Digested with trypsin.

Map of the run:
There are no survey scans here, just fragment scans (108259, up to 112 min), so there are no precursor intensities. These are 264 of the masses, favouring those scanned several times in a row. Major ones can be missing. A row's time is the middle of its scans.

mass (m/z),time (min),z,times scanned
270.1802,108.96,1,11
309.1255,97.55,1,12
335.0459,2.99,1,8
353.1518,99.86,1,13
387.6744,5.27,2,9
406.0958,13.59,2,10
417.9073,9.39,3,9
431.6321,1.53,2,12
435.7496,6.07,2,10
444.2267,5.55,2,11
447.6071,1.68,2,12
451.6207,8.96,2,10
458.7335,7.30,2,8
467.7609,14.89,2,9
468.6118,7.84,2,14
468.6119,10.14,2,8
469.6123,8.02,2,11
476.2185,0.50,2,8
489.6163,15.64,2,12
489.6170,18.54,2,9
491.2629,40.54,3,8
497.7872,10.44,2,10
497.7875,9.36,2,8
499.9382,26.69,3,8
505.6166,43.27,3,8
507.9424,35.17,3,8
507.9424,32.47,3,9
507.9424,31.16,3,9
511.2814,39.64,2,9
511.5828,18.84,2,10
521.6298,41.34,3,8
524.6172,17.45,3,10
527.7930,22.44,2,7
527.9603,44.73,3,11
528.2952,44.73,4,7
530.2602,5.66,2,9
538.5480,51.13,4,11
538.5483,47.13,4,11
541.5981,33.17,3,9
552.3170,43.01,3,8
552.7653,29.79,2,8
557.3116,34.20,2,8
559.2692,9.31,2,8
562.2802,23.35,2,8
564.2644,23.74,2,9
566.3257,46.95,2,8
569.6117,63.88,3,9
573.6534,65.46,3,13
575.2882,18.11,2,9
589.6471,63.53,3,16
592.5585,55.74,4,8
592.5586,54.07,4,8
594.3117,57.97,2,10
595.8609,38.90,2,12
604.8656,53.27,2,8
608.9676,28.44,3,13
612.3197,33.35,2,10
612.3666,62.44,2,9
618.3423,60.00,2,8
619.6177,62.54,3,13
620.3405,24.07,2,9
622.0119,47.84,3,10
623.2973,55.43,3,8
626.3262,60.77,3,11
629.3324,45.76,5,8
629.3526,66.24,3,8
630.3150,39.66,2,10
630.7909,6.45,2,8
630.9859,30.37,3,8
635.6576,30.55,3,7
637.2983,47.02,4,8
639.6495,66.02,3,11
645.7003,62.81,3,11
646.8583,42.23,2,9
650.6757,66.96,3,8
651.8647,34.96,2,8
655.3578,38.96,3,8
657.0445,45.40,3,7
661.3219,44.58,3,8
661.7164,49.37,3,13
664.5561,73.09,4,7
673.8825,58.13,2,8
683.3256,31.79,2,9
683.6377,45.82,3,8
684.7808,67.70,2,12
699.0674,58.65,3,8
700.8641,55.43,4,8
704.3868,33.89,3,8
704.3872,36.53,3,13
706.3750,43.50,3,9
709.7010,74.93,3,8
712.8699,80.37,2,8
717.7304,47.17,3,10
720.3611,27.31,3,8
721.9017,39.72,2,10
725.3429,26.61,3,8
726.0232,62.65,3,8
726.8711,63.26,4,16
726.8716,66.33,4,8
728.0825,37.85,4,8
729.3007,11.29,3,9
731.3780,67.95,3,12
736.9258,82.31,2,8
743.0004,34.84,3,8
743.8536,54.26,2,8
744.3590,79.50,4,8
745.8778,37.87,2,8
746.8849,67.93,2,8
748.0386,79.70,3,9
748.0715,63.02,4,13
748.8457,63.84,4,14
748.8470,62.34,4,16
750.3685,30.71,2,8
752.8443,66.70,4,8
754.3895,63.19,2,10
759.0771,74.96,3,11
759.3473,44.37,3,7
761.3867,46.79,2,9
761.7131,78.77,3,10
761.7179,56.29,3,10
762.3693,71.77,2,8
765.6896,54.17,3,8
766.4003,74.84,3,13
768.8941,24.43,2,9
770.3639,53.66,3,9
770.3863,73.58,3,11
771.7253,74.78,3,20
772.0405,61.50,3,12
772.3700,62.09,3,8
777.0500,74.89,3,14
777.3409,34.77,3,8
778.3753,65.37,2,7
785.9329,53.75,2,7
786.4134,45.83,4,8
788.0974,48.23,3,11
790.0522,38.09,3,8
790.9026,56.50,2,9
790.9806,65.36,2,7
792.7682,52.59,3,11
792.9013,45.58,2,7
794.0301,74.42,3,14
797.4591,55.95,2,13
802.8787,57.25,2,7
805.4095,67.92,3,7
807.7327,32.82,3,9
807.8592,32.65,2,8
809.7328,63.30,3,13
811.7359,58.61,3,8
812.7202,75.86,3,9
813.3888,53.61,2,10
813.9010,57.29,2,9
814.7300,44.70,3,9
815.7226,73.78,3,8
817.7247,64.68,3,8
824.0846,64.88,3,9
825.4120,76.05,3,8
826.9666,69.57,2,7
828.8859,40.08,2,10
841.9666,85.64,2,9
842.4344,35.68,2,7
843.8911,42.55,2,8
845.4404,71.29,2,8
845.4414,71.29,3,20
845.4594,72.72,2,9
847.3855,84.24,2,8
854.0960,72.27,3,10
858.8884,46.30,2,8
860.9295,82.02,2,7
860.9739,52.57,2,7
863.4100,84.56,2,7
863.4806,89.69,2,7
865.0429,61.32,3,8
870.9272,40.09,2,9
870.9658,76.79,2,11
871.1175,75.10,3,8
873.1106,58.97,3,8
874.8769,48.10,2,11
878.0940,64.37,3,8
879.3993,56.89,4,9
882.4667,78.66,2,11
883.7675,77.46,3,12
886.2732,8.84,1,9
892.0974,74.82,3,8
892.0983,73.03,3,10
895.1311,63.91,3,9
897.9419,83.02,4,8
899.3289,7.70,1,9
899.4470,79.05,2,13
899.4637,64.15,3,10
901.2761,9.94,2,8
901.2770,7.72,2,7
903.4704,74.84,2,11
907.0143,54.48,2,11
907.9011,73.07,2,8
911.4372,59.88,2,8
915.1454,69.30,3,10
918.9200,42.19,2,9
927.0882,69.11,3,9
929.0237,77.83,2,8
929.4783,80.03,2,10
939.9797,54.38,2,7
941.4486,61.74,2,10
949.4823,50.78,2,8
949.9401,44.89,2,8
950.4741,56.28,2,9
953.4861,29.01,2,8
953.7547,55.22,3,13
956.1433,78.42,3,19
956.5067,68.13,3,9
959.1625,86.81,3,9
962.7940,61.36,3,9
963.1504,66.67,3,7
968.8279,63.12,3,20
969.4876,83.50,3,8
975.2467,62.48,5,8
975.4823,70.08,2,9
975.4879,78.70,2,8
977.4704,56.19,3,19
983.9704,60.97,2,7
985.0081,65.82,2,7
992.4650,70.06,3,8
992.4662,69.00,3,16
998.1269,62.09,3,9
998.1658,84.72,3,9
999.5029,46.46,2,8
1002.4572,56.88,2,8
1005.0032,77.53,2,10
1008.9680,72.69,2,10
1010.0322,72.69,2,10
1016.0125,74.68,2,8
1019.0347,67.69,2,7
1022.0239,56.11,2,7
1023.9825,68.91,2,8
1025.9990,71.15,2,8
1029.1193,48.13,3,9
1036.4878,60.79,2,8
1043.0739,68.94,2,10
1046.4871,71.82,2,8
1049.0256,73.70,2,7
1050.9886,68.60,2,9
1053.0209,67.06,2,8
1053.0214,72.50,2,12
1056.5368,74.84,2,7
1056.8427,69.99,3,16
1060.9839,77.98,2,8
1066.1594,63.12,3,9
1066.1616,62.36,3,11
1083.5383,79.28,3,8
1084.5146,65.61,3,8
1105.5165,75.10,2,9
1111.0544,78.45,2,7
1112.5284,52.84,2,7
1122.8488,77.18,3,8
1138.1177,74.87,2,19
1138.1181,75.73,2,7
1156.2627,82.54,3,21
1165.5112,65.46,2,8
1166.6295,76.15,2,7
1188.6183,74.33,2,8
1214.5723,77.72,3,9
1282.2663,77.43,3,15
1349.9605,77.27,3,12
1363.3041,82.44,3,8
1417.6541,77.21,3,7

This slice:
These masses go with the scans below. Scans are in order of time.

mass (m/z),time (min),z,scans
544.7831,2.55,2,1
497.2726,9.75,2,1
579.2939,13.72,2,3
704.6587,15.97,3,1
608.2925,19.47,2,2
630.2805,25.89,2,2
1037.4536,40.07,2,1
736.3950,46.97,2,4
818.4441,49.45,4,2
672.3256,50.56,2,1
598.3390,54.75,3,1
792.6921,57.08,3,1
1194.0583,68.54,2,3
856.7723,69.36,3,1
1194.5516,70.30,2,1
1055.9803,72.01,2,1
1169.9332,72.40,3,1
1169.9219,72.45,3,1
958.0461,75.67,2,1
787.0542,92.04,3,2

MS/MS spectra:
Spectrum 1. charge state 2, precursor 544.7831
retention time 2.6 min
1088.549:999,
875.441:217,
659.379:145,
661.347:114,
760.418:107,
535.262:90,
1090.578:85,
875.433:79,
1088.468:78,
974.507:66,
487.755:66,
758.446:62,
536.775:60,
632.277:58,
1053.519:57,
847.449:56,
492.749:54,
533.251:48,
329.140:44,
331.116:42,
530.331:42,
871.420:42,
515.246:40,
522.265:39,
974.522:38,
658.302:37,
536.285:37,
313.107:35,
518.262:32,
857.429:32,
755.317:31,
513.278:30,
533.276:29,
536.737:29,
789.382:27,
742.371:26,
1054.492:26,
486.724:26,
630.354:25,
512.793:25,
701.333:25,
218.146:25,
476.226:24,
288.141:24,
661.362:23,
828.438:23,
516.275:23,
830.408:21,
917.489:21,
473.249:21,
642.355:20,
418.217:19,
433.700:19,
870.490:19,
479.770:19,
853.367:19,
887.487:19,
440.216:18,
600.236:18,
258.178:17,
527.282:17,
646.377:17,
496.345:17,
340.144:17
Likeliest peptide: NVDVKDAEAK (99%)
Matched peaks:
1088.549:999 = precursor+,
875.441:217 = y8+,
659.379:145 = none,
661.347:114 = y6+,
760.418:107 = y7+,
535.262:90 = none,
1090.578:85 = none,
875.433:79 = none,
1088.468:78 = none,
974.507:66 = none,
487.755:66 = y9++,
758.446:62 = none,
536.775:60 = none,
632.277:58 = none,
1053.519:57 = none,
847.449:56 = none,
492.749:54 = none,
533.251:48 = y5+,
329.140:44 = b3+,
331.116:42 = none,
530.331:42 = none,
871.420:42 = b8+,
515.246:40 = y5-H2O+,
522.265:39 = none,
974.522:38 = y9+,
658.302:37 = none,
536.285:37 = none,
313.107:35 = none,
518.262:32 = none,
857.429:32 = y8-H2O+,
755.317:31 = none,
513.278:30 = none,
533.276:29 = none,
536.737:29 = none,
789.382:27 = none,
742.371:26 = b7+,
1054.492:26 = none,
486.724:26 = none,
630.354:25 = none,
512.793:25 = none,
701.333:25 = none,
218.146:25 = y2+,
476.226:24 = none,
288.141:24 = none,
661.362:23 = none,
828.438:23 = none,
516.275:23 = none,
830.408:21 = none,
917.489:21 = none,
473.249:21 = none,
642.355:20 = none,
418.217:19 = none,
433.700:19 = none,
870.490:19 = none,
479.770:19 = none,
853.367:19 = none,
887.487:19 = none,
440.216:18 = none,
600.236:18 = none,
258.178:17 = none,
527.282:17 = none,
646.377:17 = none,
496.345:17 = none,
340.144:17 = none

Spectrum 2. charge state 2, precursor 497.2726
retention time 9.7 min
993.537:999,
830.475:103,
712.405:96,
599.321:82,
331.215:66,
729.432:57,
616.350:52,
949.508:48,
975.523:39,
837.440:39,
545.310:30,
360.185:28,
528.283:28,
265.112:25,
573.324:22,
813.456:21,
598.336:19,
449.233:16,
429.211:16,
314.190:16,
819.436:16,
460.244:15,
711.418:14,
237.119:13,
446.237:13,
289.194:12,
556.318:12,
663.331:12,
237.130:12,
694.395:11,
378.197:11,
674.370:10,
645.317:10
Likeliest peptide: YTLAVDRR (99%)
Matched peaks:
993.537:999 = precursor+,
830.475:103 = y7+,
712.405:96 = y6-NH3+,
599.321:82 = y5-NH3+,
331.215:66 = y2+,
729.432:57 = y6+,
616.350:52 = y5+,
949.508:48 = none,
975.523:39 = none,
837.440:39 = none,
545.310:30 = y4+,
360.185:28 = b3-H2O+,
528.283:28 = y4-NH3+,
265.112:25 = b2+,
573.324:22 = none,
813.456:21 = y7-NH3+,
598.336:19 = y5-H2O+,
449.233:16 = b4+,
429.211:16 = y3-NH3+,
314.190:16 = y2-NH3+,
819.436:16 = b7+,
460.244:15 = none,
711.418:14 = y6-H2O+,
237.119:13 = a2+,
446.237:13 = y3+,
289.194:12 = none,
556.318:12 = none,
663.331:12 = b6+,
237.130:12 = none,
694.395:11 = none,
378.197:11 = b3+,
674.370:10 = none,
645.317:10 = b6-H2O+

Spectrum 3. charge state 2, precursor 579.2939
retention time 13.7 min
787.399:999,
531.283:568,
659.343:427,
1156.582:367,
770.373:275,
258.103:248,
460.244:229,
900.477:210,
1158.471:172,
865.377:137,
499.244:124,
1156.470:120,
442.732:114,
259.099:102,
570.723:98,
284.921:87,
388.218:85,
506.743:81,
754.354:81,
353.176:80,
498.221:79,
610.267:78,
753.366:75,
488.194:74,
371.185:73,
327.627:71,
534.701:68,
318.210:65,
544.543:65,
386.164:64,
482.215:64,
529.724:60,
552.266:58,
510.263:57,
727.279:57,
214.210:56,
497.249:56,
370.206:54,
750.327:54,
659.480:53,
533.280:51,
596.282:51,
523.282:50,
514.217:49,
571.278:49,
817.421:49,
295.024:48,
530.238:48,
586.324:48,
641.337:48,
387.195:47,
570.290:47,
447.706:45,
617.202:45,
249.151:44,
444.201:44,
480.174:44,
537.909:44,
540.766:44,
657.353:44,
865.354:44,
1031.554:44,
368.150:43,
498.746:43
Likeliest peptide: GAELQQAGIDR (99%)
Matched peaks:
787.399:999 = y7+,
531.283:568 = y5+,
659.343:427 = y6+,
1156.582:367 = none,
770.373:275 = y7-NH3+,
258.103:248 = b3+,
460.244:229 = y4+,
900.477:210 = y8+,
1158.471:172 = none,
865.377:137 = none,
499.244:124 = b5+,
1156.470:120 = none,
442.732:114 = none,
259.099:102 = none,
570.723:98 = none,
284.921:87 = none,
388.218:85 = none,
506.743:81 = y9-NH3++,
754.354:81 = none,
353.176:80 = b4-H2O+,
498.221:79 = none,
610.267:78 = b6-NH3+,
753.366:75 = none,
488.194:74 = none,
371.185:73 = b4+,
327.627:71 = none,
534.701:68 = none,
318.210:65 = none,
544.543:65 = none,
386.164:64 = none,
482.215:64 = b5-NH3+,
529.724:60 = none,
552.266:58 = none,
510.263:57 = none,
727.279:57 = none,
214.210:56 = none,
497.249:56 = none,
370.206:54 = internal-LQQ,
750.327:54 = none,
659.480:53 = none,
533.280:51 = none,
596.282:51 = none,
523.282:50 = none,
514.217:49 = none,
571.278:49 = none,
817.421:49 = none,
295.024:48 = none,
530.238:48 = none,
586.324:48 = none,
641.337:48 = y6-H2O+,
387.195:47 = none,
570.290:47 = precursor-H2O++,
447.706:45 = none,
617.202:45 = none,
249.151:44 = none,
444.201:44 = none,
480.174:44 = none,
537.909:44 = none,
540.766:44 = none,
657.353:44 = none,
865.354:44 = none,
1031.554:44 = none,
368.150:43 = none,
498.746:43 = none

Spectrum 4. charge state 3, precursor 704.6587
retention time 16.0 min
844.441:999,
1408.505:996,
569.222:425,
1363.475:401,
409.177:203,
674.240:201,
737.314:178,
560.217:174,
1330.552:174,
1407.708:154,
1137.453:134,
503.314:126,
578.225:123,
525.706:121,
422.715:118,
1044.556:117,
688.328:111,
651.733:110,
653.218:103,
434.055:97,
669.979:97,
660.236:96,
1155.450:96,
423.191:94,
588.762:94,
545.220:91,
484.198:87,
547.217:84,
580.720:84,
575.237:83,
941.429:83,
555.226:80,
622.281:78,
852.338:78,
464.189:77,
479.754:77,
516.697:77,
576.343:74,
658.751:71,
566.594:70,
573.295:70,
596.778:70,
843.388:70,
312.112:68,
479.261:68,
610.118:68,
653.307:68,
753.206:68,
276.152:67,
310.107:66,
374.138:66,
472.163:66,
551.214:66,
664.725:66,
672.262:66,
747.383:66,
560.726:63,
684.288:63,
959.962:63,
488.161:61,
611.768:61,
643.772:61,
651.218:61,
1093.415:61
Likeliest peptide: GHDVQEADDTSIPEDVKEK (99%)
Matched peaks:
844.441:999 = y7+,
1408.505:996 = none,
569.222:425 = b11-H2O++,
1363.475:401 = none,
409.177:203 = b4+,
674.240:201 = none,
737.314:178 = b7+,
560.217:174 = none,
1330.552:174 = none,
1407.708:154 = none,
1137.453:134 = b11-H2O+,
503.314:126 = y4+,
578.225:123 = b11++,
525.706:121 = b10-H2O++,
422.715:118 = y7++,
1044.556:117 = y9+,
688.328:111 = y12++,
651.733:110 = none,
653.218:103 = none,
434.055:97 = none,
669.979:97 = none,
660.236:96 = none,
1155.450:96 = b11+,
423.191:94 = none,
588.762:94 = none,
545.220:91 = none,
484.198:87 = b9++,
547.217:84 = none,
580.720:84 = none,
575.237:83 = none,
941.429:83 = none,
555.226:80 = none,
622.281:78 = none,
852.338:78 = b8+,
464.189:77 = none,
479.754:77 = none,
516.697:77 = none,
576.343:74 = none,
658.751:71 = none,
566.594:70 = none,
573.295:70 = y10++,
596.778:70 = none,
843.388:70 = y15-H2O++,
312.112:68 = none,
479.261:68 = y8++,
610.118:68 = none,
653.307:68 = none,
753.206:68 = none,
276.152:67 = y2+,
310.107:66 = b3+,
374.138:66 = none,
472.163:66 = none,
551.214:66 = none,
664.725:66 = none,
672.262:66 = none,
747.383:66 = y6+,
560.726:63 = none,
684.288:63 = none,
959.962:63 = none,
488.161:61 = none,
611.768:61 = none,
643.772:61 = none,
651.218:61 = none,
1093.415:61 = none

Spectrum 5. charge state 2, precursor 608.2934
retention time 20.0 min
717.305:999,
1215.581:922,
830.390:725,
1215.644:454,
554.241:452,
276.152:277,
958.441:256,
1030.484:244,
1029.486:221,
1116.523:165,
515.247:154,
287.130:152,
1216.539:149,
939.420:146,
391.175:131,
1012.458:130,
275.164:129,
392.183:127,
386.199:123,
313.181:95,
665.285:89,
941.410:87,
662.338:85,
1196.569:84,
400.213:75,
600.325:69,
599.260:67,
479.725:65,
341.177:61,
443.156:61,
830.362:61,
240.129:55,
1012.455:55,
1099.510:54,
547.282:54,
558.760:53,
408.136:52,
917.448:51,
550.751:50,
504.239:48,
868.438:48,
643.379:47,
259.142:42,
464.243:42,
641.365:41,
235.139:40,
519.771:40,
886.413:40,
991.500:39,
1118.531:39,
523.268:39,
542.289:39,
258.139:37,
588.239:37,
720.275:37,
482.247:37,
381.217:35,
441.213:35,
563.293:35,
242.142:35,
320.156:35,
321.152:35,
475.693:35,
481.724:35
Likeliest peptide: VSAQIYYDEK (99%)
Matched peaks:
717.305:999 = y5+,
1215.581:922 = precursor+,
830.390:725 = y6+,
1215.644:454 = none,
554.241:452 = y4+,
276.152:277 = y2+,
958.441:256 = y7+,
1030.484:244 = y8+ iso1,
1029.486:221 = y8+,
1116.523:165 = y9+,
515.247:154 = y8++,
287.130:152 = internal-SAQ,
1216.539:149 = none,
939.420:146 = none,
391.175:131 = y3+,
1012.458:130 = y8-NH3+,
275.164:129 = none,
392.183:127 = none,
386.199:123 = b4+,
313.181:95 = internal-AQI,
665.285:89 = none,
941.410:87 = y7-NH3+,
662.338:85 = b6+,
1196.569:84 = none,
400.213:75 = internal-SAQI,
600.325:69 = none,
599.260:67 = none,
479.725:65 = y7++,
341.177:61 = none,
443.156:61 = none,
830.362:61 = none,
240.129:55 = b3-H2O+,
1012.455:55 = none,
1099.510:54 = y9-NH3+,
547.282:54 = none,
558.760:53 = y9++,
408.136:52 = internal-YDE,
917.448:51 = none,
550.751:50 = none,
504.239:48 = none,
868.438:48 = none,
643.379:47 = none,
259.142:42 = none,
464.243:42 = none,
641.365:41 = none,
235.139:40 = none,
519.771:40 = none,
886.413:40 = none,
991.500:39 = none,
1118.531:39 = none,
523.268:39 = none,
542.289:39 = none,
258.139:37 = b3+,
588.239:37 = none,
720.275:37 = none,
482.247:37 = b5-NH3+,
381.217:35 = none,
441.213:35 = none,
563.293:35 = none,
242.142:35 = none,
320.156:35 = none,
321.152:35 = none,
475.693:35 = none,
481.724:35 = none

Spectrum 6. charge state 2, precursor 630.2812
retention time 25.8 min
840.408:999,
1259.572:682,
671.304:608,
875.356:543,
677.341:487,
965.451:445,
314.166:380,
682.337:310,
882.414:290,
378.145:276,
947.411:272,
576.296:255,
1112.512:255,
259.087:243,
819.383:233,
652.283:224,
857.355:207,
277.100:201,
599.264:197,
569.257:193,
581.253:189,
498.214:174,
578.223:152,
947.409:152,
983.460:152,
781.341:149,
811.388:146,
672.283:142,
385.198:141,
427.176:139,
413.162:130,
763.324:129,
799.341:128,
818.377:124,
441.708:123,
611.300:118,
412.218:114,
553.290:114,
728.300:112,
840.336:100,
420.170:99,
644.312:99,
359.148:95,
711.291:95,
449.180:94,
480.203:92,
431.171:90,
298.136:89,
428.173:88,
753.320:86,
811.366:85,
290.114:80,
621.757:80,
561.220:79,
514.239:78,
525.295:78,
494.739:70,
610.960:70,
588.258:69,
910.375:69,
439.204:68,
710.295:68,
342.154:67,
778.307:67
Likeliest peptide: ALEAPAEEATEE (99%)
Matched peaks:
840.408:999 = none,
1259.572:682 = none,
671.304:608 = none,
875.356:543 = y8+,
677.341:487 = none,
965.451:445 = b10-H2O+,
314.166:380 = b3+,
682.337:310 = b7+,
882.414:290 = b9+,
378.145:276 = y3+,
947.411:272 = none,
576.296:255 = none,
1112.512:255 = b11+,
259.087:243 = y2-H2O+,
819.383:233 = none,
652.283:224 = none,
857.355:207 = y8-H2O+,
277.100:201 = y2+,
599.264:197 = internal-PAEEAT,
569.257:193 = none,
581.253:189 = none,
498.214:174 = internal-PAEEA,
578.223:152 = y5+,
947.409:152 = none,
983.460:152 = b10+,
781.341:149 = none,
811.388:146 = b8+,
672.283:142 = none,
385.198:141 = b4+,
427.176:139 = internal-PAEE,
413.162:130 = none,
763.324:129 = none,
799.341:128 = none,
818.377:124 = none,
441.708:123 = none,
611.300:118 = none,
412.218:114 = none,
553.290:114 = b6+,
728.300:112 = none,
840.336:100 = none,
420.170:99 = none,
644.312:99 = none,
359.148:95 = none,
711.291:95 = none,
449.180:94 = y4+,
480.203:92 = none,
431.171:90 = y4-H2O+,
298.136:89 = internal-EAP,
428.173:88 = none,
753.320:86 = none,
811.366:85 = none,
290.114:80 = none,
621.757:80 = precursor-NH3++,
561.220:79 = none,
514.239:78 = none,
525.295:78 = a6+,
494.739:70 = none,
610.960:70 = none,
588.258:69 = none,
910.375:69 = none,
439.204:68 = none,
710.295:68 = none,
342.154:67 = none,
778.307:67 = y7+

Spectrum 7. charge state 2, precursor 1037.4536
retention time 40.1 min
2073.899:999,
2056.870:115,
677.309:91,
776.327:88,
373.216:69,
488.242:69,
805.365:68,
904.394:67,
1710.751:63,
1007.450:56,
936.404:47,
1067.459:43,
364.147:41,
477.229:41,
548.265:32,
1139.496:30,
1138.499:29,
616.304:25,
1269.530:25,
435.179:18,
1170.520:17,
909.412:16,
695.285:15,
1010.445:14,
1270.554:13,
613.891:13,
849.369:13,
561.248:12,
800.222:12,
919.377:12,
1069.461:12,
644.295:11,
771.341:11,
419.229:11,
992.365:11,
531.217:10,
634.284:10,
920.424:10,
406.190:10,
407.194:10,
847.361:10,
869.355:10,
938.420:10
Likeliest peptide: YAELAEQMAYQC(cam)QDPTR (99%)
Matched peaks:
2073.899:999 = none,
2056.870:115 = none,
677.309:91 = b6+,
776.327:88 = y6+,
373.216:69 = y3+,
488.242:69 = y4+,
805.365:68 = b7+,
904.394:67 = y7+,
1710.751:63 = y14+,
1007.450:56 = b9+,
936.404:47 = b8+,
1067.459:43 = y8+,
364.147:41 = b3+,
477.229:41 = b4+,
548.265:32 = b5+,
1139.496:30 = y9+ iso1,
1138.499:29 = y9+,
616.304:25 = y5+,
1269.530:25 = y10+,
435.179:18 = none,
1170.520:17 = b10+,
909.412:16 = none,
695.285:15 = none,
1010.445:14 = none,
1270.554:13 = none,
613.891:13 = none,
849.369:13 = none,
561.248:12 = none,
800.222:12 = none,
919.377:12 = b8-NH3+,
1069.461:12 = none,
644.295:11 = none,
771.341:11 = none,
419.229:11 = none,
992.365:11 = none,
531.217:10 = none,
634.284:10 = none,
920.424:10 = none,
406.190:10 = none,
407.194:10 = none,
847.361:10 = y14-NH3++,
869.355:10 = none,
938.420:10 = none

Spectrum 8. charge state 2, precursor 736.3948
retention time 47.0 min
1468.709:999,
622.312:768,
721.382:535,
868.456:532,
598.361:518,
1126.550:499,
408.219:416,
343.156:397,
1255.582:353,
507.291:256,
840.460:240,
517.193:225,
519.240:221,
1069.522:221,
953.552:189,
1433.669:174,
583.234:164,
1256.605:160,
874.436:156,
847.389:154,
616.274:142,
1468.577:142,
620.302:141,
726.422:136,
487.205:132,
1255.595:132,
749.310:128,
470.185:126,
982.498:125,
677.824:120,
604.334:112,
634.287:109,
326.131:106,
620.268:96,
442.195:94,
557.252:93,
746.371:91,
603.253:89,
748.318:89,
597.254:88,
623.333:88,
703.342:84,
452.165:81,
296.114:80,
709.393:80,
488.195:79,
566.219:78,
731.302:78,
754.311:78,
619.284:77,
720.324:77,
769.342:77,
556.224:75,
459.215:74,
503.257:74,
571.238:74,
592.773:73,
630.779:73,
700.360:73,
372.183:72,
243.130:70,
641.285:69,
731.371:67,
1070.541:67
Likeliest peptide: LEEFLNQPVQVR (99%)
Matched peaks:
1468.709:999 = none,
622.312:768 = none,
721.382:535 = none,
868.456:532 = none,
598.361:518 = y5+,
1126.550:499 = none,
408.219:416 = none,
343.156:397 = none,
1255.582:353 = none,
507.291:256 = none,
840.460:240 = y7+,
517.193:225 = none,
519.240:221 = b4+,
1069.522:221 = none,
953.552:189 = y8+,
1433.669:174 = none,
583.234:164 = none,
1256.605:160 = none,
874.436:156 = b7+,
847.389:154 = none,
616.274:142 = none,
1468.577:142 = none,
620.302:141 = none,
726.422:136 = y6+,
487.205:132 = none,
1255.595:132 = none,
749.310:128 = none,
470.185:126 = none,
982.498:125 = none,
677.824:120 = none,
604.334:112 = none,
634.287:109 = none,
326.131:106 = none,
620.268:96 = none,
442.195:94 = none,
557.252:93 = none,
746.371:91 = b6+,
603.253:89 = none,
748.318:89 = none,
597.254:88 = none,
623.333:88 = none,
703.342:84 = none,
452.165:81 = none,
296.114:80 = none,
709.393:80 = y6-NH3+,
488.195:79 = none,
566.219:78 = none,
731.302:78 = none,
754.311:78 = none,
619.284:77 = none,
720.324:77 = none,
769.342:77 = none,
556.224:75 = none,
459.215:74 = none,
503.257:74 = none,
571.238:74 = none,
592.773:73 = none,
630.779:73 = none,
700.360:73 = none,
372.183:72 = b3+,
243.130:70 = b2+,
641.285:69 = none,
731.371:67 = none,
1070.541:67 = b9+
Likely interfering peptide: NVEGSNFVDVNFK (2+, m/z 734.85): b3+ 343.16, y3+ 408.22, y4+ 507.29, y5+ 622.31, y6+ 721.38, b7+ 748.32, b8+ 847.39, y7+ 868.46, y8+ 982.50, y9+ 1069.52, y10+ 1126.55, y11+ 1255.58

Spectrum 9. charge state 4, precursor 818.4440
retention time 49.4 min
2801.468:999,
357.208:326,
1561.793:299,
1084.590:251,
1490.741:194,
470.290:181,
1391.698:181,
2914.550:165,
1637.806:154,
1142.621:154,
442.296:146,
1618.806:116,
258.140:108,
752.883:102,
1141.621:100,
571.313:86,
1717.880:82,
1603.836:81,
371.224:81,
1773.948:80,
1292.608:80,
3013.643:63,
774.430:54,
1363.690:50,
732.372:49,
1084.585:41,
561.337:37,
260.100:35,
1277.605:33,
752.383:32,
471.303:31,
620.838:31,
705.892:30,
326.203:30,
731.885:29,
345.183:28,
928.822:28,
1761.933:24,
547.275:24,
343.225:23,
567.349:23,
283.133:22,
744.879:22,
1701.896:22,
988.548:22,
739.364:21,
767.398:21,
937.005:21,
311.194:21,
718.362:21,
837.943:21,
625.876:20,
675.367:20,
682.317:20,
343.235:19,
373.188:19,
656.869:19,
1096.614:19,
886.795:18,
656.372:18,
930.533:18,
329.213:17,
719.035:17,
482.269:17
Likeliest peptide: SGIVLPGQAQEKPQQAEVVAVGPGGVVDGKEVK (90%)
Matched peaks:
2801.468:999 = y28+,
357.208:326 = b4+,
1561.793:299 = none,
1084.590:251 = y11+,
1490.741:194 = none,
470.290:181 = b5+,
1391.698:181 = none,
2914.550:165 = y29+,
1637.806:154 = none,
1142.621:154 = b23++,
442.296:146 = none,
1618.806:116 = none,
258.140:108 = b3+,
752.883:102 = none,
1141.621:100 = y12+,
571.313:86 = y12++,
1717.880:82 = none,
1603.836:81 = none,
371.224:81 = none,
1773.948:80 = none,
1292.608:80 = none,
3013.643:63 = y30+,
774.430:54 = y7+,
1363.690:50 = none,
732.372:49 = none,
1084.585:41 = none,
561.337:37 = none,
260.100:35 = none,
1277.605:33 = none,
752.383:32 = none,
471.303:31 = none,
620.838:31 = y13++,
705.892:30 = y15++,
326.203:30 = none,
731.885:29 = none,
345.183:28 = none,
928.822:28 = none,
1761.933:24 = b17+,
547.275:24 = none,
343.225:23 = none,
567.349:23 = b6+,
283.133:22 = none,
744.879:22 = none,
1701.896:22 = none,
988.548:22 = none,
739.364:21 = none,
767.398:21 = none,
937.005:21 = none,
311.194:21 = none,
718.362:21 = none,
837.943:21 = none,
625.876:20 = none,
675.367:20 = y6+,
682.317:20 = none,
343.235:19 = none,
373.188:19 = none,
656.869:19 = y14++ iso1,
1096.614:19 = none,
886.795:18 = none,
656.372:18 = y14++,
930.533:18 = y9+,
329.213:17 = none,
719.035:17 = none,
482.269:17 = internal-KPQQ

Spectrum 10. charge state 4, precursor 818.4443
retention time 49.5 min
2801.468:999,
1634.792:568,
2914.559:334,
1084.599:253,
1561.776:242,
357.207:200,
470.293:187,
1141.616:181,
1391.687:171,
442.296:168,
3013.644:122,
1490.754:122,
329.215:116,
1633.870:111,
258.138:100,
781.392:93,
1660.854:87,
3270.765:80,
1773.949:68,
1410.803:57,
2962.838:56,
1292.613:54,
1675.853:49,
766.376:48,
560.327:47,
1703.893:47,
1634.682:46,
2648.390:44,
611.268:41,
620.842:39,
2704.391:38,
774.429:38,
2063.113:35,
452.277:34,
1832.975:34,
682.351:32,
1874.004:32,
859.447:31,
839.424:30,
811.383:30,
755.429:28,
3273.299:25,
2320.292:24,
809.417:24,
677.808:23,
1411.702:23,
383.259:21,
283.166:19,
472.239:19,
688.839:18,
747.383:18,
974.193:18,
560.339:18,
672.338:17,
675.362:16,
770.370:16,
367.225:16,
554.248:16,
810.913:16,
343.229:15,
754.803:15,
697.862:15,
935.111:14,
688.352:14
Same precursor as scan 9 and at about the same time. Shared peaks include scan 9's y6+, y7+, y11+, y12+, y13++, y28+, y29+ and y30+.
Likeliest peptide: SGIVLPGQAQEKPQQAEVVAVGPGGVVDGKEVK (90%)
Matched peaks:
2801.468:999 = y28+,
1634.792:568 = none,
2914.559:334 = y29+,
1084.599:253 = y11+,
1561.776:242 = none,
357.207:200 = b4+,
470.293:187 = b5+,
1141.616:181 = y12+,
1391.687:171 = none,
442.296:168 = none,
3013.644:122 = y30+,
1490.754:122 = none,
329.215:116 = a4+,
1633.870:111 = none,
258.138:100 = none,
781.392:93 = none,
1660.854:87 = none,
3270.765:80 = precursor+,
1773.949:68 = none,
1410.803:57 = y15+,
2962.838:56 = none,
1292.613:54 = none,
1675.853:49 = none,
766.376:48 = none,
560.327:47 = none,
1703.893:47 = none,
1634.682:46 = none,
2648.390:44 = none,
611.268:41 = none,
620.842:39 = y13++,
2704.391:38 = y27+,
774.429:38 = y7+,
2063.113:35 = y21+,
452.277:34 = none,
1832.975:34 = none,
682.351:32 = none,
1874.004:32 = none,
859.447:31 = none,
839.424:30 = none,
811.383:30 = none,
755.429:28 = y16++,
3273.299:25 = none,
2320.292:24 = y23+,
809.417:24 = none,
677.808:23 = none,
1411.702:23 = none,
383.259:21 = none,
283.166:19 = none,
472.239:19 = none,
688.839:18 = none,
747.383:18 = none,
974.193:18 = none,
560.339:18 = y5+,
672.338:17 = none,
675.362:16 = y6+,
770.370:16 = none,
367.225:16 = none,
554.248:16 = none,
810.913:16 = none,
343.229:15 = none,
754.803:15 = none,
697.862:15 = none,
935.111:14 = none,
688.352:14 = none

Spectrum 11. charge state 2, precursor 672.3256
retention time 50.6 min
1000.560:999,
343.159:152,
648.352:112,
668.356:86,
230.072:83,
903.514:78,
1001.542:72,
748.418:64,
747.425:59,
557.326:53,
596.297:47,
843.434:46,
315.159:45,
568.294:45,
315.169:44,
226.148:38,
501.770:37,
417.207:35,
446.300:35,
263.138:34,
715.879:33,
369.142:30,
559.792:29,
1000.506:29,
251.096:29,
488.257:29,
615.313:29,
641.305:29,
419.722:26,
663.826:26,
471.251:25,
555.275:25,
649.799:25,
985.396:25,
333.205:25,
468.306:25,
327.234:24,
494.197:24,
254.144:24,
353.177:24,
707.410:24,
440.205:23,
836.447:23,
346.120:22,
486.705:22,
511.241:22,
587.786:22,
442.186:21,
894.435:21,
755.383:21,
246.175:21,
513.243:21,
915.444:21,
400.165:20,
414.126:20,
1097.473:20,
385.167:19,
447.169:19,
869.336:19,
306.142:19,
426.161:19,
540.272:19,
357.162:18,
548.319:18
Likeliest peptide: no peptide assigned

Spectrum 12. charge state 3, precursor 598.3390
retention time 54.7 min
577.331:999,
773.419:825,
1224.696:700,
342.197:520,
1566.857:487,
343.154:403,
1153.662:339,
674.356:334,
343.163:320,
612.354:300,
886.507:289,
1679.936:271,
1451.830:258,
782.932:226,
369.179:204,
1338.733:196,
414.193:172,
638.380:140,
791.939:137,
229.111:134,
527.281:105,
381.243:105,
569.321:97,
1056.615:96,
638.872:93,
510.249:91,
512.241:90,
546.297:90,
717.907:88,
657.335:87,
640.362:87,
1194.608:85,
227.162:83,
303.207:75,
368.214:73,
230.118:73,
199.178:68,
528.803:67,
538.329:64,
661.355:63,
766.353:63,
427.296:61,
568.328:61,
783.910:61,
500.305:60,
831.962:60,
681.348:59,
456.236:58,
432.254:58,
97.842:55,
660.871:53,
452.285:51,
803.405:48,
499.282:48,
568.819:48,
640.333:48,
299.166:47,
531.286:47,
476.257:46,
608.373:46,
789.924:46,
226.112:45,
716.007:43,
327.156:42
Likeliest peptide: not identified

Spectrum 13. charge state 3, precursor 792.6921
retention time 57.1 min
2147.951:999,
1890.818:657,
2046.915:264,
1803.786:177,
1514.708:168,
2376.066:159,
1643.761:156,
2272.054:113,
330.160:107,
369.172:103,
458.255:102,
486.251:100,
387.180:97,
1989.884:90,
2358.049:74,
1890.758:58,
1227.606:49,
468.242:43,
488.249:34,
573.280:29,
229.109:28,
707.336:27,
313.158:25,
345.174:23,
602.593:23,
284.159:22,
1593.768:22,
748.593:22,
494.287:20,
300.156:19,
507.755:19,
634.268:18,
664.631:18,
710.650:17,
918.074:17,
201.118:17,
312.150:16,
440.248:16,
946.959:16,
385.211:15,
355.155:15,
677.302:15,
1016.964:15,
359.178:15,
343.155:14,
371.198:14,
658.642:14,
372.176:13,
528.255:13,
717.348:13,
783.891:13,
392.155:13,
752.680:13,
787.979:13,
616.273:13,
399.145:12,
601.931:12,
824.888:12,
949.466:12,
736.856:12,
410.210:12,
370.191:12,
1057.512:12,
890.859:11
Likeliest peptide: DITGVSC(cam)ETGEVDASVFDRYR (99%)
Matched peaks:
2147.951:999 = y19+,
1890.818:657 = y16+,
2046.915:264 = y18+,
1803.786:177 = y15+,
1514.708:168 = y13+,
2376.066:159 = precursor+,
1643.761:156 = y14+,
2272.054:113 = none,
330.160:107 = b3+,
369.172:103 = b4-H2O+,
458.255:102 = a5+,
486.251:100 = b5+,
387.180:97 = b4+,
1989.884:90 = y17+,
2358.049:74 = none,
1890.758:58 = none,
1227.606:49 = y10+,
468.242:43 = b5-H2O+,
488.249:34 = none,
573.280:29 = b6+,
229.109:28 = none,
707.336:27 = y12++,
313.158:25 = none,
345.174:23 = internal-TGVS,
602.593:23 = none,
284.159:22 = none,
1593.768:22 = none,
748.593:22 = none,
494.287:20 = y3+,
300.156:19 = none,
507.755:19 = none,
634.268:18 = none,
664.631:18 = none,
710.650:17 = none,
918.074:17 = none,
201.118:17 = none,
312.150:16 = b3-H2O+,
440.248:16 = none,
946.959:16 = none,
385.211:15 = none,
355.155:15 = none,
677.302:15 = none,
1016.964:15 = none,
359.178:15 = none,
343.155:14 = none,
371.198:14 = none,
658.642:14 = none,
372.176:13 = none,
528.255:13 = none,
717.348:13 = none,
783.891:13 = none,
392.155:13 = none,
752.680:13 = none,
787.979:13 = none,
616.273:13 = none,
399.145:12 = none,
601.931:12 = none,
824.888:12 = none,
949.466:12 = none,
736.856:12 = none,
410.210:12 = none,
370.191:12 = none,
1057.512:12 = none,
890.859:11 = none

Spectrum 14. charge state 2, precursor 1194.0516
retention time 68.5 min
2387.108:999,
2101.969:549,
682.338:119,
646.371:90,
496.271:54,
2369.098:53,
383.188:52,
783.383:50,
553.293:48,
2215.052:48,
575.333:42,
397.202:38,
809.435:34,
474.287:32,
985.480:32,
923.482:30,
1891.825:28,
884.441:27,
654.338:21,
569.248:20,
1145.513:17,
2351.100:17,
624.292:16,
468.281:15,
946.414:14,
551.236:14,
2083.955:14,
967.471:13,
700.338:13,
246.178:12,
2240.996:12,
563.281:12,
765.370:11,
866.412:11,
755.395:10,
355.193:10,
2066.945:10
Likeliest peptide: GDIPLGETTTC(cam)GDFNYATDLVK (99%)
Matched peaks:
2387.108:999 = none,
2101.969:549 = y19+,
682.338:119 = b7+,
646.371:90 = y6+,
496.271:54 = b5+,
2369.098:53 = none,
383.188:52 = b4+,
783.383:50 = b8+,
553.293:48 = b6+,
2215.052:48 = y20+,
575.333:42 = y5+,
397.202:38 = internal-PLGE,
809.435:34 = y7+,
474.287:32 = y4+,
985.480:32 = b10+,
923.482:30 = y8+,
1891.825:28 = y17+,
884.441:27 = b9+,
654.338:21 = a7+,
569.248:20 = none,
1145.513:17 = b11+,
2351.100:17 = none,
624.292:16 = none,
468.281:15 = a5+,
946.414:14 = y17++,
551.236:14 = none,
2083.955:14 = y19-H2O+,
967.471:13 = b10-H2O+,
700.338:13 = none,
246.178:12 = y2+,
2240.996:12 = b21+,
563.281:12 = none,
765.370:11 = b8-H2O+,
866.412:11 = b9-H2O+,
755.395:10 = none,
355.193:10 = a4+,
2066.945:10 = none

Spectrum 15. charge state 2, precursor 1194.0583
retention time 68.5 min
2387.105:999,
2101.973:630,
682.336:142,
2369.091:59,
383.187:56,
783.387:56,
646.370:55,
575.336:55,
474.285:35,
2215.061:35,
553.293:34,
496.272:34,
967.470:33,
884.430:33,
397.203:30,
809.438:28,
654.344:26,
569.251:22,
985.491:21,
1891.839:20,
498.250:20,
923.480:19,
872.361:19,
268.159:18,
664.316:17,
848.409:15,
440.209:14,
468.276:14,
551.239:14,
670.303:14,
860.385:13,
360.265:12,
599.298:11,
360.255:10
The same precursor as scan 14 and at about the same time. Shared peaks include that scan's y4+, y5+, y6+, y7+, y8+, y17+, y19+ and y20+.
Likeliest peptide: GDIPLGETTTC(cam)GDFNYATDLVK (99%)
Matched peaks:
2387.105:999 = precursor+,
2101.973:630 = y19+,
682.336:142 = b7+,
2369.091:59 = none,
383.187:56 = b4+,
783.387:56 = b8+,
646.370:55 = y6+,
575.336:55 = y5+,
474.285:35 = y4+,
2215.061:35 = y20+,
553.293:34 = b6+,
496.272:34 = b5+,
967.470:33 = b10-H2O+,
884.430:33 = b9+,
397.203:30 = internal-PLGE,
809.438:28 = y7+,
654.344:26 = a7+,
569.251:22 = none,
985.491:21 = b10+,
1891.839:20 = y17+,
498.250:20 = internal-PLGET,
923.480:19 = y8+,
872.361:19 = none,
268.159:18 = none,
664.316:17 = b7-H2O+,
848.409:15 = none,
440.209:14 = none,
468.276:14 = a5+,
551.239:14 = none,
670.303:14 = none,
860.385:13 = none,
360.265:12 = none,
599.298:11 = internal-PLGETT,
360.255:10 = none

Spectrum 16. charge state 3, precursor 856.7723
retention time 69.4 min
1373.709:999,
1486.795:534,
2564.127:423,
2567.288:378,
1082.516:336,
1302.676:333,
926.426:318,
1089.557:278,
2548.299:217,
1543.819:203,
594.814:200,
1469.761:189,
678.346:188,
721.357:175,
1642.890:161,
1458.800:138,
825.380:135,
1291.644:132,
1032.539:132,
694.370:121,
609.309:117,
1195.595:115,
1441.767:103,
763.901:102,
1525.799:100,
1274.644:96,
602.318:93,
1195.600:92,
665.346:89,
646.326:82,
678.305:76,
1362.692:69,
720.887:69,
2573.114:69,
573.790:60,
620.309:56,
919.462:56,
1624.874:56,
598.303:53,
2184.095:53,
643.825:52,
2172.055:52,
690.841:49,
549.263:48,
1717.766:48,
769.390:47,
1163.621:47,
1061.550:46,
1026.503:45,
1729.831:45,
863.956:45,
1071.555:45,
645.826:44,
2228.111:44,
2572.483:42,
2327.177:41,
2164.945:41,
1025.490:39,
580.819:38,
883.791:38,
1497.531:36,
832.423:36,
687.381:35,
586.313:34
Likeliest peptide: GVPAHASTPTLGVNAIGVTFEC(cam)LEK (99%)
Matched peaks:
1373.709:999 = b15+,
1486.795:534 = b16+,
2564.127:423 = none,
2567.288:378 = none,
1082.516:336 = y9+,
1302.676:333 = b14+,
926.426:318 = y7+,
1089.557:278 = b12+,
2548.299:217 = none,
1543.819:203 = b17+,
594.814:200 = b13++,
1469.761:189 = b16-NH3+,
678.346:188 = b15-H2O++,
721.357:175 = b8+,
1642.890:161 = b18+,
1458.800:138 = a16+,
825.380:135 = y6+,
1291.644:132 = none,
1032.539:132 = b11+,
694.370:121 = none,
609.309:117 = none,
1195.595:115 = none,
1441.767:103 = none,
763.901:102 = b17-NH3++,
1525.799:100 = b17-H2O+,
1274.644:96 = none,
602.318:93 = none,
1195.600:92 = y10+,
665.346:89 = none,
646.326:82 = none,
678.305:76 = y5+,
1362.692:69 = none,
720.887:69 = none,
2573.114:69 = none,
573.790:60 = none,
620.309:56 = b7+,
919.462:56 = b10+,
1624.874:56 = b18-H2O+,
598.303:53 = y10++,
2184.095:53 = none,
643.825:52 = none,
2172.055:52 = none,
690.841:49 = y12++,
549.263:48 = y4+,
1717.766:48 = none,
769.390:47 = none,
1163.621:47 = none,
1061.550:46 = none,
1026.503:45 = none,
1729.831:45 = none,
863.956:45 = b19-NH3++,
1071.555:45 = b12-H2O+,
645.826:44 = none,
2228.111:44 = none,
2572.483:42 = none,
2327.177:41 = none,
2164.945:41 = none,
1025.490:39 = y8+,
580.819:38 = none,
883.791:38 = none,
1497.531:36 = none,
832.423:36 = none,
687.381:35 = none,
586.313:34 = none

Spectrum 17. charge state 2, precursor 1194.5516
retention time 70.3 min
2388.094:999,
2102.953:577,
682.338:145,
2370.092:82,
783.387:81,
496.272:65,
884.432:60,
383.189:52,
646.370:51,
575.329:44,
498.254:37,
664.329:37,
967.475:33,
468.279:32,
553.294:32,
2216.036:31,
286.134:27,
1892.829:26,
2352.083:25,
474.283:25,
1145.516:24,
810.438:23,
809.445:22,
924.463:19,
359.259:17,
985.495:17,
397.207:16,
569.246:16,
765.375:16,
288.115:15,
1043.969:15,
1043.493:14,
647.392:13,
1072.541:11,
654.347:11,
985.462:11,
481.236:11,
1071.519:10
Against scan 15, the neutral mass is about 0.99 Da heavier. Recurring here: that scan's b7+, b8+, b9+, b10+, y4+, y5+, y6+ and y7+. Shifted by that mass: that scan's y8+ to 924.46, y17+ to 1892.83, y19+ to 2102.95, y20+ to 2216.04.
Likeliest peptide: GDIPLGETTTC(cam)GDFN(deam)YATDLVK (99%)
Matched peaks:
2388.094:999 = precursor+,
2102.953:577 = y19+,
682.338:145 = b7+,
2370.092:82 = none,
783.387:81 = b8+,
496.272:65 = b5+,
884.432:60 = b9+,
383.189:52 = b4+,
646.370:51 = y6+,
575.329:44 = y5+,
498.254:37 = internal-PLGET,
664.329:37 = b7-H2O+,
967.475:33 = b10-H2O+,
468.279:32 = a5+,
553.294:32 = b6+,
2216.036:31 = y20+,
286.134:27 = b3+,
1892.829:26 = y17+,
2352.083:25 = none,
474.283:25 = y4+,
1145.516:24 = b11+,
810.438:23 = none,
809.445:22 = y7+,
924.463:19 = y8+,
359.259:17 = y3+,
985.495:17 = b10+,
397.207:16 = internal-PLGE,
569.246:16 = none,
765.375:16 = b8-H2O+,
288.115:15 = none,
1043.969:15 = none,
1043.493:14 = none,
647.392:13 = none,
1072.541:11 = none,
654.347:11 = a7+,
985.462:11 = none,
481.236:11 = none,
1071.519:10 = y9+

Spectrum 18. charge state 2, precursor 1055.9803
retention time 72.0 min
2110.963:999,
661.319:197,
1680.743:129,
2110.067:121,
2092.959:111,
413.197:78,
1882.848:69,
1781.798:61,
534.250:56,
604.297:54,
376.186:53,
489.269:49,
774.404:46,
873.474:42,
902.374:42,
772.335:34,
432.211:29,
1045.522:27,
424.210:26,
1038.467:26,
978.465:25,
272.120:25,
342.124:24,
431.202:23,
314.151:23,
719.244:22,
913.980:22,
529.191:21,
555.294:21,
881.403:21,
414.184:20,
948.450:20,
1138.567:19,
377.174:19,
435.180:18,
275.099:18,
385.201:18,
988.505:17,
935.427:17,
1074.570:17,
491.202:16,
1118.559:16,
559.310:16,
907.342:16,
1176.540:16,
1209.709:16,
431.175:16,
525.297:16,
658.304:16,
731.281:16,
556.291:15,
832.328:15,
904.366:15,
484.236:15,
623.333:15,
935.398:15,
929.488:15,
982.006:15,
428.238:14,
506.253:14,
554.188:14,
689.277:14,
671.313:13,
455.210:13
Likeliest peptide: EVTTPEDYMGDVIGDINSR (99%)
Matched peaks:
2110.963:999 = none,
661.319:197 = y6+,
1680.743:129 = y15+,
2110.067:121 = none,
2092.959:111 = none,
413.197:78 = b4-H2O+,
1882.848:69 = y17+,
1781.798:61 = y16+,
534.250:56 = none,
604.297:54 = y5+,
376.186:53 = y3+,
489.269:49 = y4+,
774.404:46 = y7+,
873.474:42 = y8+,
902.374:42 = none,
772.335:34 = b7+,
432.211:29 = none,
1045.522:27 = y10+,
424.210:26 = none,
1038.467:26 = none,
978.465:25 = none,
272.120:25 = internal-GDV,
342.124:24 = none,
431.202:23 = none,
314.151:23 = none,
719.244:22 = none,
913.980:22 = none,
529.191:21 = none,
555.294:21 = none,
881.403:21 = none,
414.184:20 = none,
948.450:20 = none,
1138.567:19 = none,
377.174:19 = none,
435.180:18 = none,
275.099:18 = none,
385.201:18 = none,
988.505:17 = y9+,
935.427:17 = none,
1074.570:17 = none,
491.202:16 = none,
1118.559:16 = none,
559.310:16 = none,
907.342:16 = none,
1176.540:16 = y11+,
1209.709:16 = none,
431.175:16 = none,
525.297:16 = none,
658.304:16 = none,
731.281:16 = none,
556.291:15 = none,
832.328:15 = none,
904.366:15 = none,
484.236:15 = none,
623.333:15 = none,
935.398:15 = b8+,
929.488:15 = none,
982.006:15 = none,
428.238:14 = none,
506.253:14 = none,
554.188:14 = none,
689.277:14 = none,
671.313:13 = none,
455.210:13 = none

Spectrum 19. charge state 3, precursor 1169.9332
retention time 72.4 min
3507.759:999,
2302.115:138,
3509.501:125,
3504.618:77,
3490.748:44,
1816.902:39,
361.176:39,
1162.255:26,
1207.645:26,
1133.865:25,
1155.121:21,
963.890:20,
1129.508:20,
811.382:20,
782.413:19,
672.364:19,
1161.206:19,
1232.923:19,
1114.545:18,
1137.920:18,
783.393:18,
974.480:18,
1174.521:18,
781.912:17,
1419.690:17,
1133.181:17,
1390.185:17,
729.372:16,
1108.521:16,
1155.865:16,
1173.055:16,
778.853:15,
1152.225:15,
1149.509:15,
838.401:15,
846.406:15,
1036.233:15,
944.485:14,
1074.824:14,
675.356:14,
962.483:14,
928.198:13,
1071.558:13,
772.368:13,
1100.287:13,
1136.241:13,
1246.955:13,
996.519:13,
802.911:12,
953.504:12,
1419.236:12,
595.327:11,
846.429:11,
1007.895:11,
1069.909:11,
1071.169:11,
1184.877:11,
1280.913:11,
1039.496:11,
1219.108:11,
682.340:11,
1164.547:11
Likeliest peptide: AASHVTVNEALIPTGTEPVTGIYDLNDGPTLEGR (60%); alternatively another sequence or form (40%)
Matched peaks:
3507.759:999 = precursor+,
2302.115:138 = y22+,
3509.501:125 = none,
3504.618:77 = none,
3490.748:44 = none,
1816.902:39 = y17+,
361.176:39 = y3+,
1162.255:26 = none,
1207.645:26 = none,
1133.865:25 = none,
1155.121:21 = none,
963.890:20 = none,
1129.508:20 = none,
811.382:20 = none,
782.413:19 = b16++ iso1,
672.364:19 = y6+,
1161.206:19 = none,
1232.923:19 = none,
1114.545:18 = none,
1137.920:18 = none,
783.393:18 = none,
974.480:18 = none,
1174.521:18 = none,
781.912:17 = b16++,
1419.690:17 = none,
1133.181:17 = none,
1390.185:17 = b27++,
729.372:16 = none,
1108.521:16 = none,
1155.865:16 = none,
1173.055:16 = none,
778.853:15 = none,
1152.225:15 = none,
1149.509:15 = none,
838.401:15 = none,
846.406:15 = none,
1036.233:15 = none,
944.485:14 = b19++,
1074.824:14 = none,
675.356:14 = none,
962.483:14 = none,
928.198:13 = none,
1071.558:13 = none,
772.368:13 = none,
1100.287:13 = none,
1136.241:13 = none,
1246.955:13 = none,
996.519:13 = none,
802.911:12 = none,
953.504:12 = none,
1419.236:12 = none,
595.327:11 = none,
846.429:11 = b17++,
1007.895:11 = none,
1069.909:11 = none,
1071.169:11 = none,
1184.877:11 = none,
1280.913:11 = none,
1039.496:11 = none,
1219.108:11 = b24++,
682.340:11 = none,
1164.547:11 = none

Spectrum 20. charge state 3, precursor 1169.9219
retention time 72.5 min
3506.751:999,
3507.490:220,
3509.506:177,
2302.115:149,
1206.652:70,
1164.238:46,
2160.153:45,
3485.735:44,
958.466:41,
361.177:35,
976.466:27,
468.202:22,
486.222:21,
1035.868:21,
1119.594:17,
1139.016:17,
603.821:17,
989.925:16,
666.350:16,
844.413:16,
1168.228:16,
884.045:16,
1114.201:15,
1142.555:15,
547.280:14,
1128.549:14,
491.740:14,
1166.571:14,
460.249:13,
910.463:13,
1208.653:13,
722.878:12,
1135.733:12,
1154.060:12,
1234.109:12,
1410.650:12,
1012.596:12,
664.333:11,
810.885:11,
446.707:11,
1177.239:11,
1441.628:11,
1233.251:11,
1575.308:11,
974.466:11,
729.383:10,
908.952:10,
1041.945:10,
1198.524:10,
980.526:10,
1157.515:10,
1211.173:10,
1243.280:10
Likeliest peptide: AASHVTVNEALIPTGTEPVTGIYDLNDGPTLEGR (90%)
Matched peaks:
3506.751:999 = none,
3507.490:220 = none,
3509.506:177 = none,
2302.115:149 = y22+,
1206.652:70 = b12+,
1164.238:46 = precursor-NH3+++,
2160.153:45 = none,
3485.735:44 = none,
958.466:41 = y9+,
361.177:35 = y3+,
976.466:27 = none,
468.202:22 = none,
486.222:21 = none,
1035.868:21 = none,
1119.594:17 = none,
1139.016:17 = none,
603.821:17 = b12++,
989.925:16 = none,
666.350:16 = b7+,
844.413:16 = y8+,
1168.228:16 = none,
884.045:16 = none,
1114.201:15 = none,
1142.555:15 = y22-H2O++,
547.280:14 = b11++,
1128.549:14 = none,
491.740:14 = none,
1166.571:14 = none,
460.249:13 = none,
910.463:13 = none,
1208.653:13 = none,
722.878:12 = b15-NH3++,
1135.733:12 = none,
1154.060:12 = none,
1234.109:12 = none,
1410.650:12 = none,
1012.596:12 = none,
664.333:11 = none,
810.885:11 = y15++,
446.707:11 = b9-NH3++,
1177.239:11 = none,
1441.628:11 = none,
1233.251:11 = none,
1575.308:11 = none,
974.466:11 = none,
729.383:10 = y7+,
908.952:10 = y17++,
1041.945:10 = none,
1198.524:10 = none,
980.526:10 = none,
1157.515:10 = none,
1211.173:10 = none,
1243.280:10 = none

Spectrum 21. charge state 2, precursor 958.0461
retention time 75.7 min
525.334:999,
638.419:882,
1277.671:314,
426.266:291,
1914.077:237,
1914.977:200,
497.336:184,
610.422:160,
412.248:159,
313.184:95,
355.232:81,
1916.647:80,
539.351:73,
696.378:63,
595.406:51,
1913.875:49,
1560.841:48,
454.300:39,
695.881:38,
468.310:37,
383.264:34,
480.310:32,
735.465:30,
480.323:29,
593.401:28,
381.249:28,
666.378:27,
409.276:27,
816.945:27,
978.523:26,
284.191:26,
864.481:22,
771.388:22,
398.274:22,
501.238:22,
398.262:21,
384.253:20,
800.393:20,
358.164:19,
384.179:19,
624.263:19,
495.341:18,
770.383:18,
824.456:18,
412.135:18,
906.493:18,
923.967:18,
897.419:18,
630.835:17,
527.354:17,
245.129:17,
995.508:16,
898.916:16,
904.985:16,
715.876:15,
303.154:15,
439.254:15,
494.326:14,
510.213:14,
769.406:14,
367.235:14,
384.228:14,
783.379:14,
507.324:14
Likeliest peptide: GLIAAVIPTTNPTSTAIFK (90%)
Matched peaks:
525.334:999 = b6+,
638.419:882 = b7+,
1277.671:314 = y12+,
426.266:291 = b5+,
1914.077:237 = none,
1914.977:200 = none,
497.336:184 = none,
610.422:160 = a7+,
412.248:159 = none,
313.184:95 = none,
355.232:81 = b4+,
1916.647:80 = none,
539.351:73 = none,
696.378:63 = y13++ iso1,
595.406:51 = none,
1913.875:49 = none,
1560.841:48 = y15+,
454.300:39 = none,
695.881:38 = y13++,
468.310:37 = none,
383.264:34 = none,
480.310:32 = none,
735.465:30 = b8+,
480.323:29 = none,
593.401:28 = none,
381.249:28 = internal-AVIP,
666.378:27 = y6+,
409.276:27 = none,
816.945:27 = none,
978.523:26 = y9+,
284.191:26 = b3+,
864.481:22 = y8+,
771.388:22 = none,
398.274:22 = a5+,
501.238:22 = none,
398.262:21 = none,
384.253:20 = none,
800.393:20 = none,
358.164:19 = none,
384.179:19 = none,
624.263:19 = none,
495.341:18 = none,
770.383:18 = none,
824.456:18 = none,
412.135:18 = none,
906.493:18 = none,
923.967:18 = none,
897.419:18 = none,
630.835:17 = y12-NH3++,
527.354:17 = none,
245.129:17 = none,
995.508:16 = none,
898.916:16 = none,
904.985:16 = none,
715.876:15 = none,
303.154:15 = none,
439.254:15 = none,
494.326:14 = none,
510.213:14 = none,
769.406:14 = none,
367.235:14 = none,
384.228:14 = none,
783.379:14 = none,
507.324:14 = b6-H2O+

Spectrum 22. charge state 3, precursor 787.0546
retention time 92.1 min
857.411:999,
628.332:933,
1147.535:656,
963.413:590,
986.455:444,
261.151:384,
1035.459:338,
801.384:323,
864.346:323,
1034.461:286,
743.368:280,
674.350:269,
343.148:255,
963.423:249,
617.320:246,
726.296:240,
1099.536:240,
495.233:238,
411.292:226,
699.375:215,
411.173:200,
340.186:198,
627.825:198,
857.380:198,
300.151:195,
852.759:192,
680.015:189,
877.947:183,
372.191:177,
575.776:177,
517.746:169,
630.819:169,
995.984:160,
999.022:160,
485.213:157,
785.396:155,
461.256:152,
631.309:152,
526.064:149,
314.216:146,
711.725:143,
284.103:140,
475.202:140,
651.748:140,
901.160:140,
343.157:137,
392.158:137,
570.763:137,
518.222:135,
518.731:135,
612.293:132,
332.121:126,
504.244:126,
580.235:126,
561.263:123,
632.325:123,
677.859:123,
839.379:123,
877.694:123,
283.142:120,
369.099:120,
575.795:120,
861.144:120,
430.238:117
Likeliest peptide: AAAMEGADFVALILEGGDPNGVNK (90%)
Matched peaks:
857.411:999 = y9+,
628.332:933 = y6+,
1147.535:656 = b12+,
963.413:590 = none,
986.455:444 = y10+,
261.151:384 = y2+,
1035.459:338 = b11+ iso1,
801.384:323 = none,
864.346:323 = b9+,
1034.461:286 = b11+,
743.368:280 = y7+,
674.350:269 = none,
343.148:255 = none,
963.423:249 = b10+,
617.320:246 = none,
726.296:240 = none,
1099.536:240 = y11+,
495.233:238 = none,
411.292:226 = none,
699.375:215 = none,
411.173:200 = none,
340.186:198 = none,
627.825:198 = none,
857.380:198 = none,
300.151:195 = none,
852.759:192 = none,
680.015:189 = none,
877.947:183 = none,
372.191:177 = y7++,
575.776:177 = none,
517.746:169 = none,
630.819:169 = none,
995.984:160 = none,
999.022:160 = none,
485.213:157 = y10-NH3++,
785.396:155 = none,
461.256:152 = none,
631.309:152 = none,
526.064:149 = none,
314.216:146 = none,
711.725:143 = none,
284.103:140 = none,
475.202:140 = none,
651.748:140 = none,
901.160:140 = none,
343.157:137 = none,
392.158:137 = none,
570.763:137 = none,
518.222:135 = none,
518.731:135 = none,
612.293:132 = none,
332.121:126 = none,
504.244:126 = none,
580.235:126 = none,
561.263:123 = none,
632.325:123 = none,
677.859:123 = none,
839.379:123 = none,
877.694:123 = none,
283.142:120 = none,
369.099:120 = none,
575.795:120 = none,
861.144:120 = none,
430.238:117 = none

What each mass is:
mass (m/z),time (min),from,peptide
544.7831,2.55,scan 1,NVDVKDAEAK
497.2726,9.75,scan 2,YTLAVDRR
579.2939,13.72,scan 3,GAELQQAGIDR
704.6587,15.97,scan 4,GHDVQEADDTSIPEDVKEK
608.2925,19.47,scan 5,VSAQIYYDEK
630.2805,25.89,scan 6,ALEAPAEEATEE
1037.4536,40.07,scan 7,YAELAEQMAYQC(cam)QDPTR
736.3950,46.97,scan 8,LEEFLNQPVQVR
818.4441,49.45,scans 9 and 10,SGIVLPGQAQEKPQQAEVVAVGPGGVVDGKEVK
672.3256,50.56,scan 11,unknown
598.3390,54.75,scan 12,unknown
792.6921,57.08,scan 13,DITGVSC(cam)ETGEVDASVFDRYR
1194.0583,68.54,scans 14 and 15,GDIPLGETTTC(cam)GDFNYATDLVK
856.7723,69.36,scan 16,GVPAHASTPTLGVNAIGVTFEC(cam)LEK
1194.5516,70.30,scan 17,GDIPLGETTTC(cam)GDFN(deam)YATDLVK
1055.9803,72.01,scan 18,EVTTPEDYMGDVIGDINSR
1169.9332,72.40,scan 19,AASHVTVNEALIPTGTEPVTGIYDLNDGPTLEGR (uncertain)
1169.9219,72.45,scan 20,AASHVTVNEALIPTGTEPVTGIYDLNDGPTLEGR
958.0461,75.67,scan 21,GLIAAVIPTTNPTSTAIFK
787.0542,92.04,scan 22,AAAMEGADFVALILEGGDPNGVNK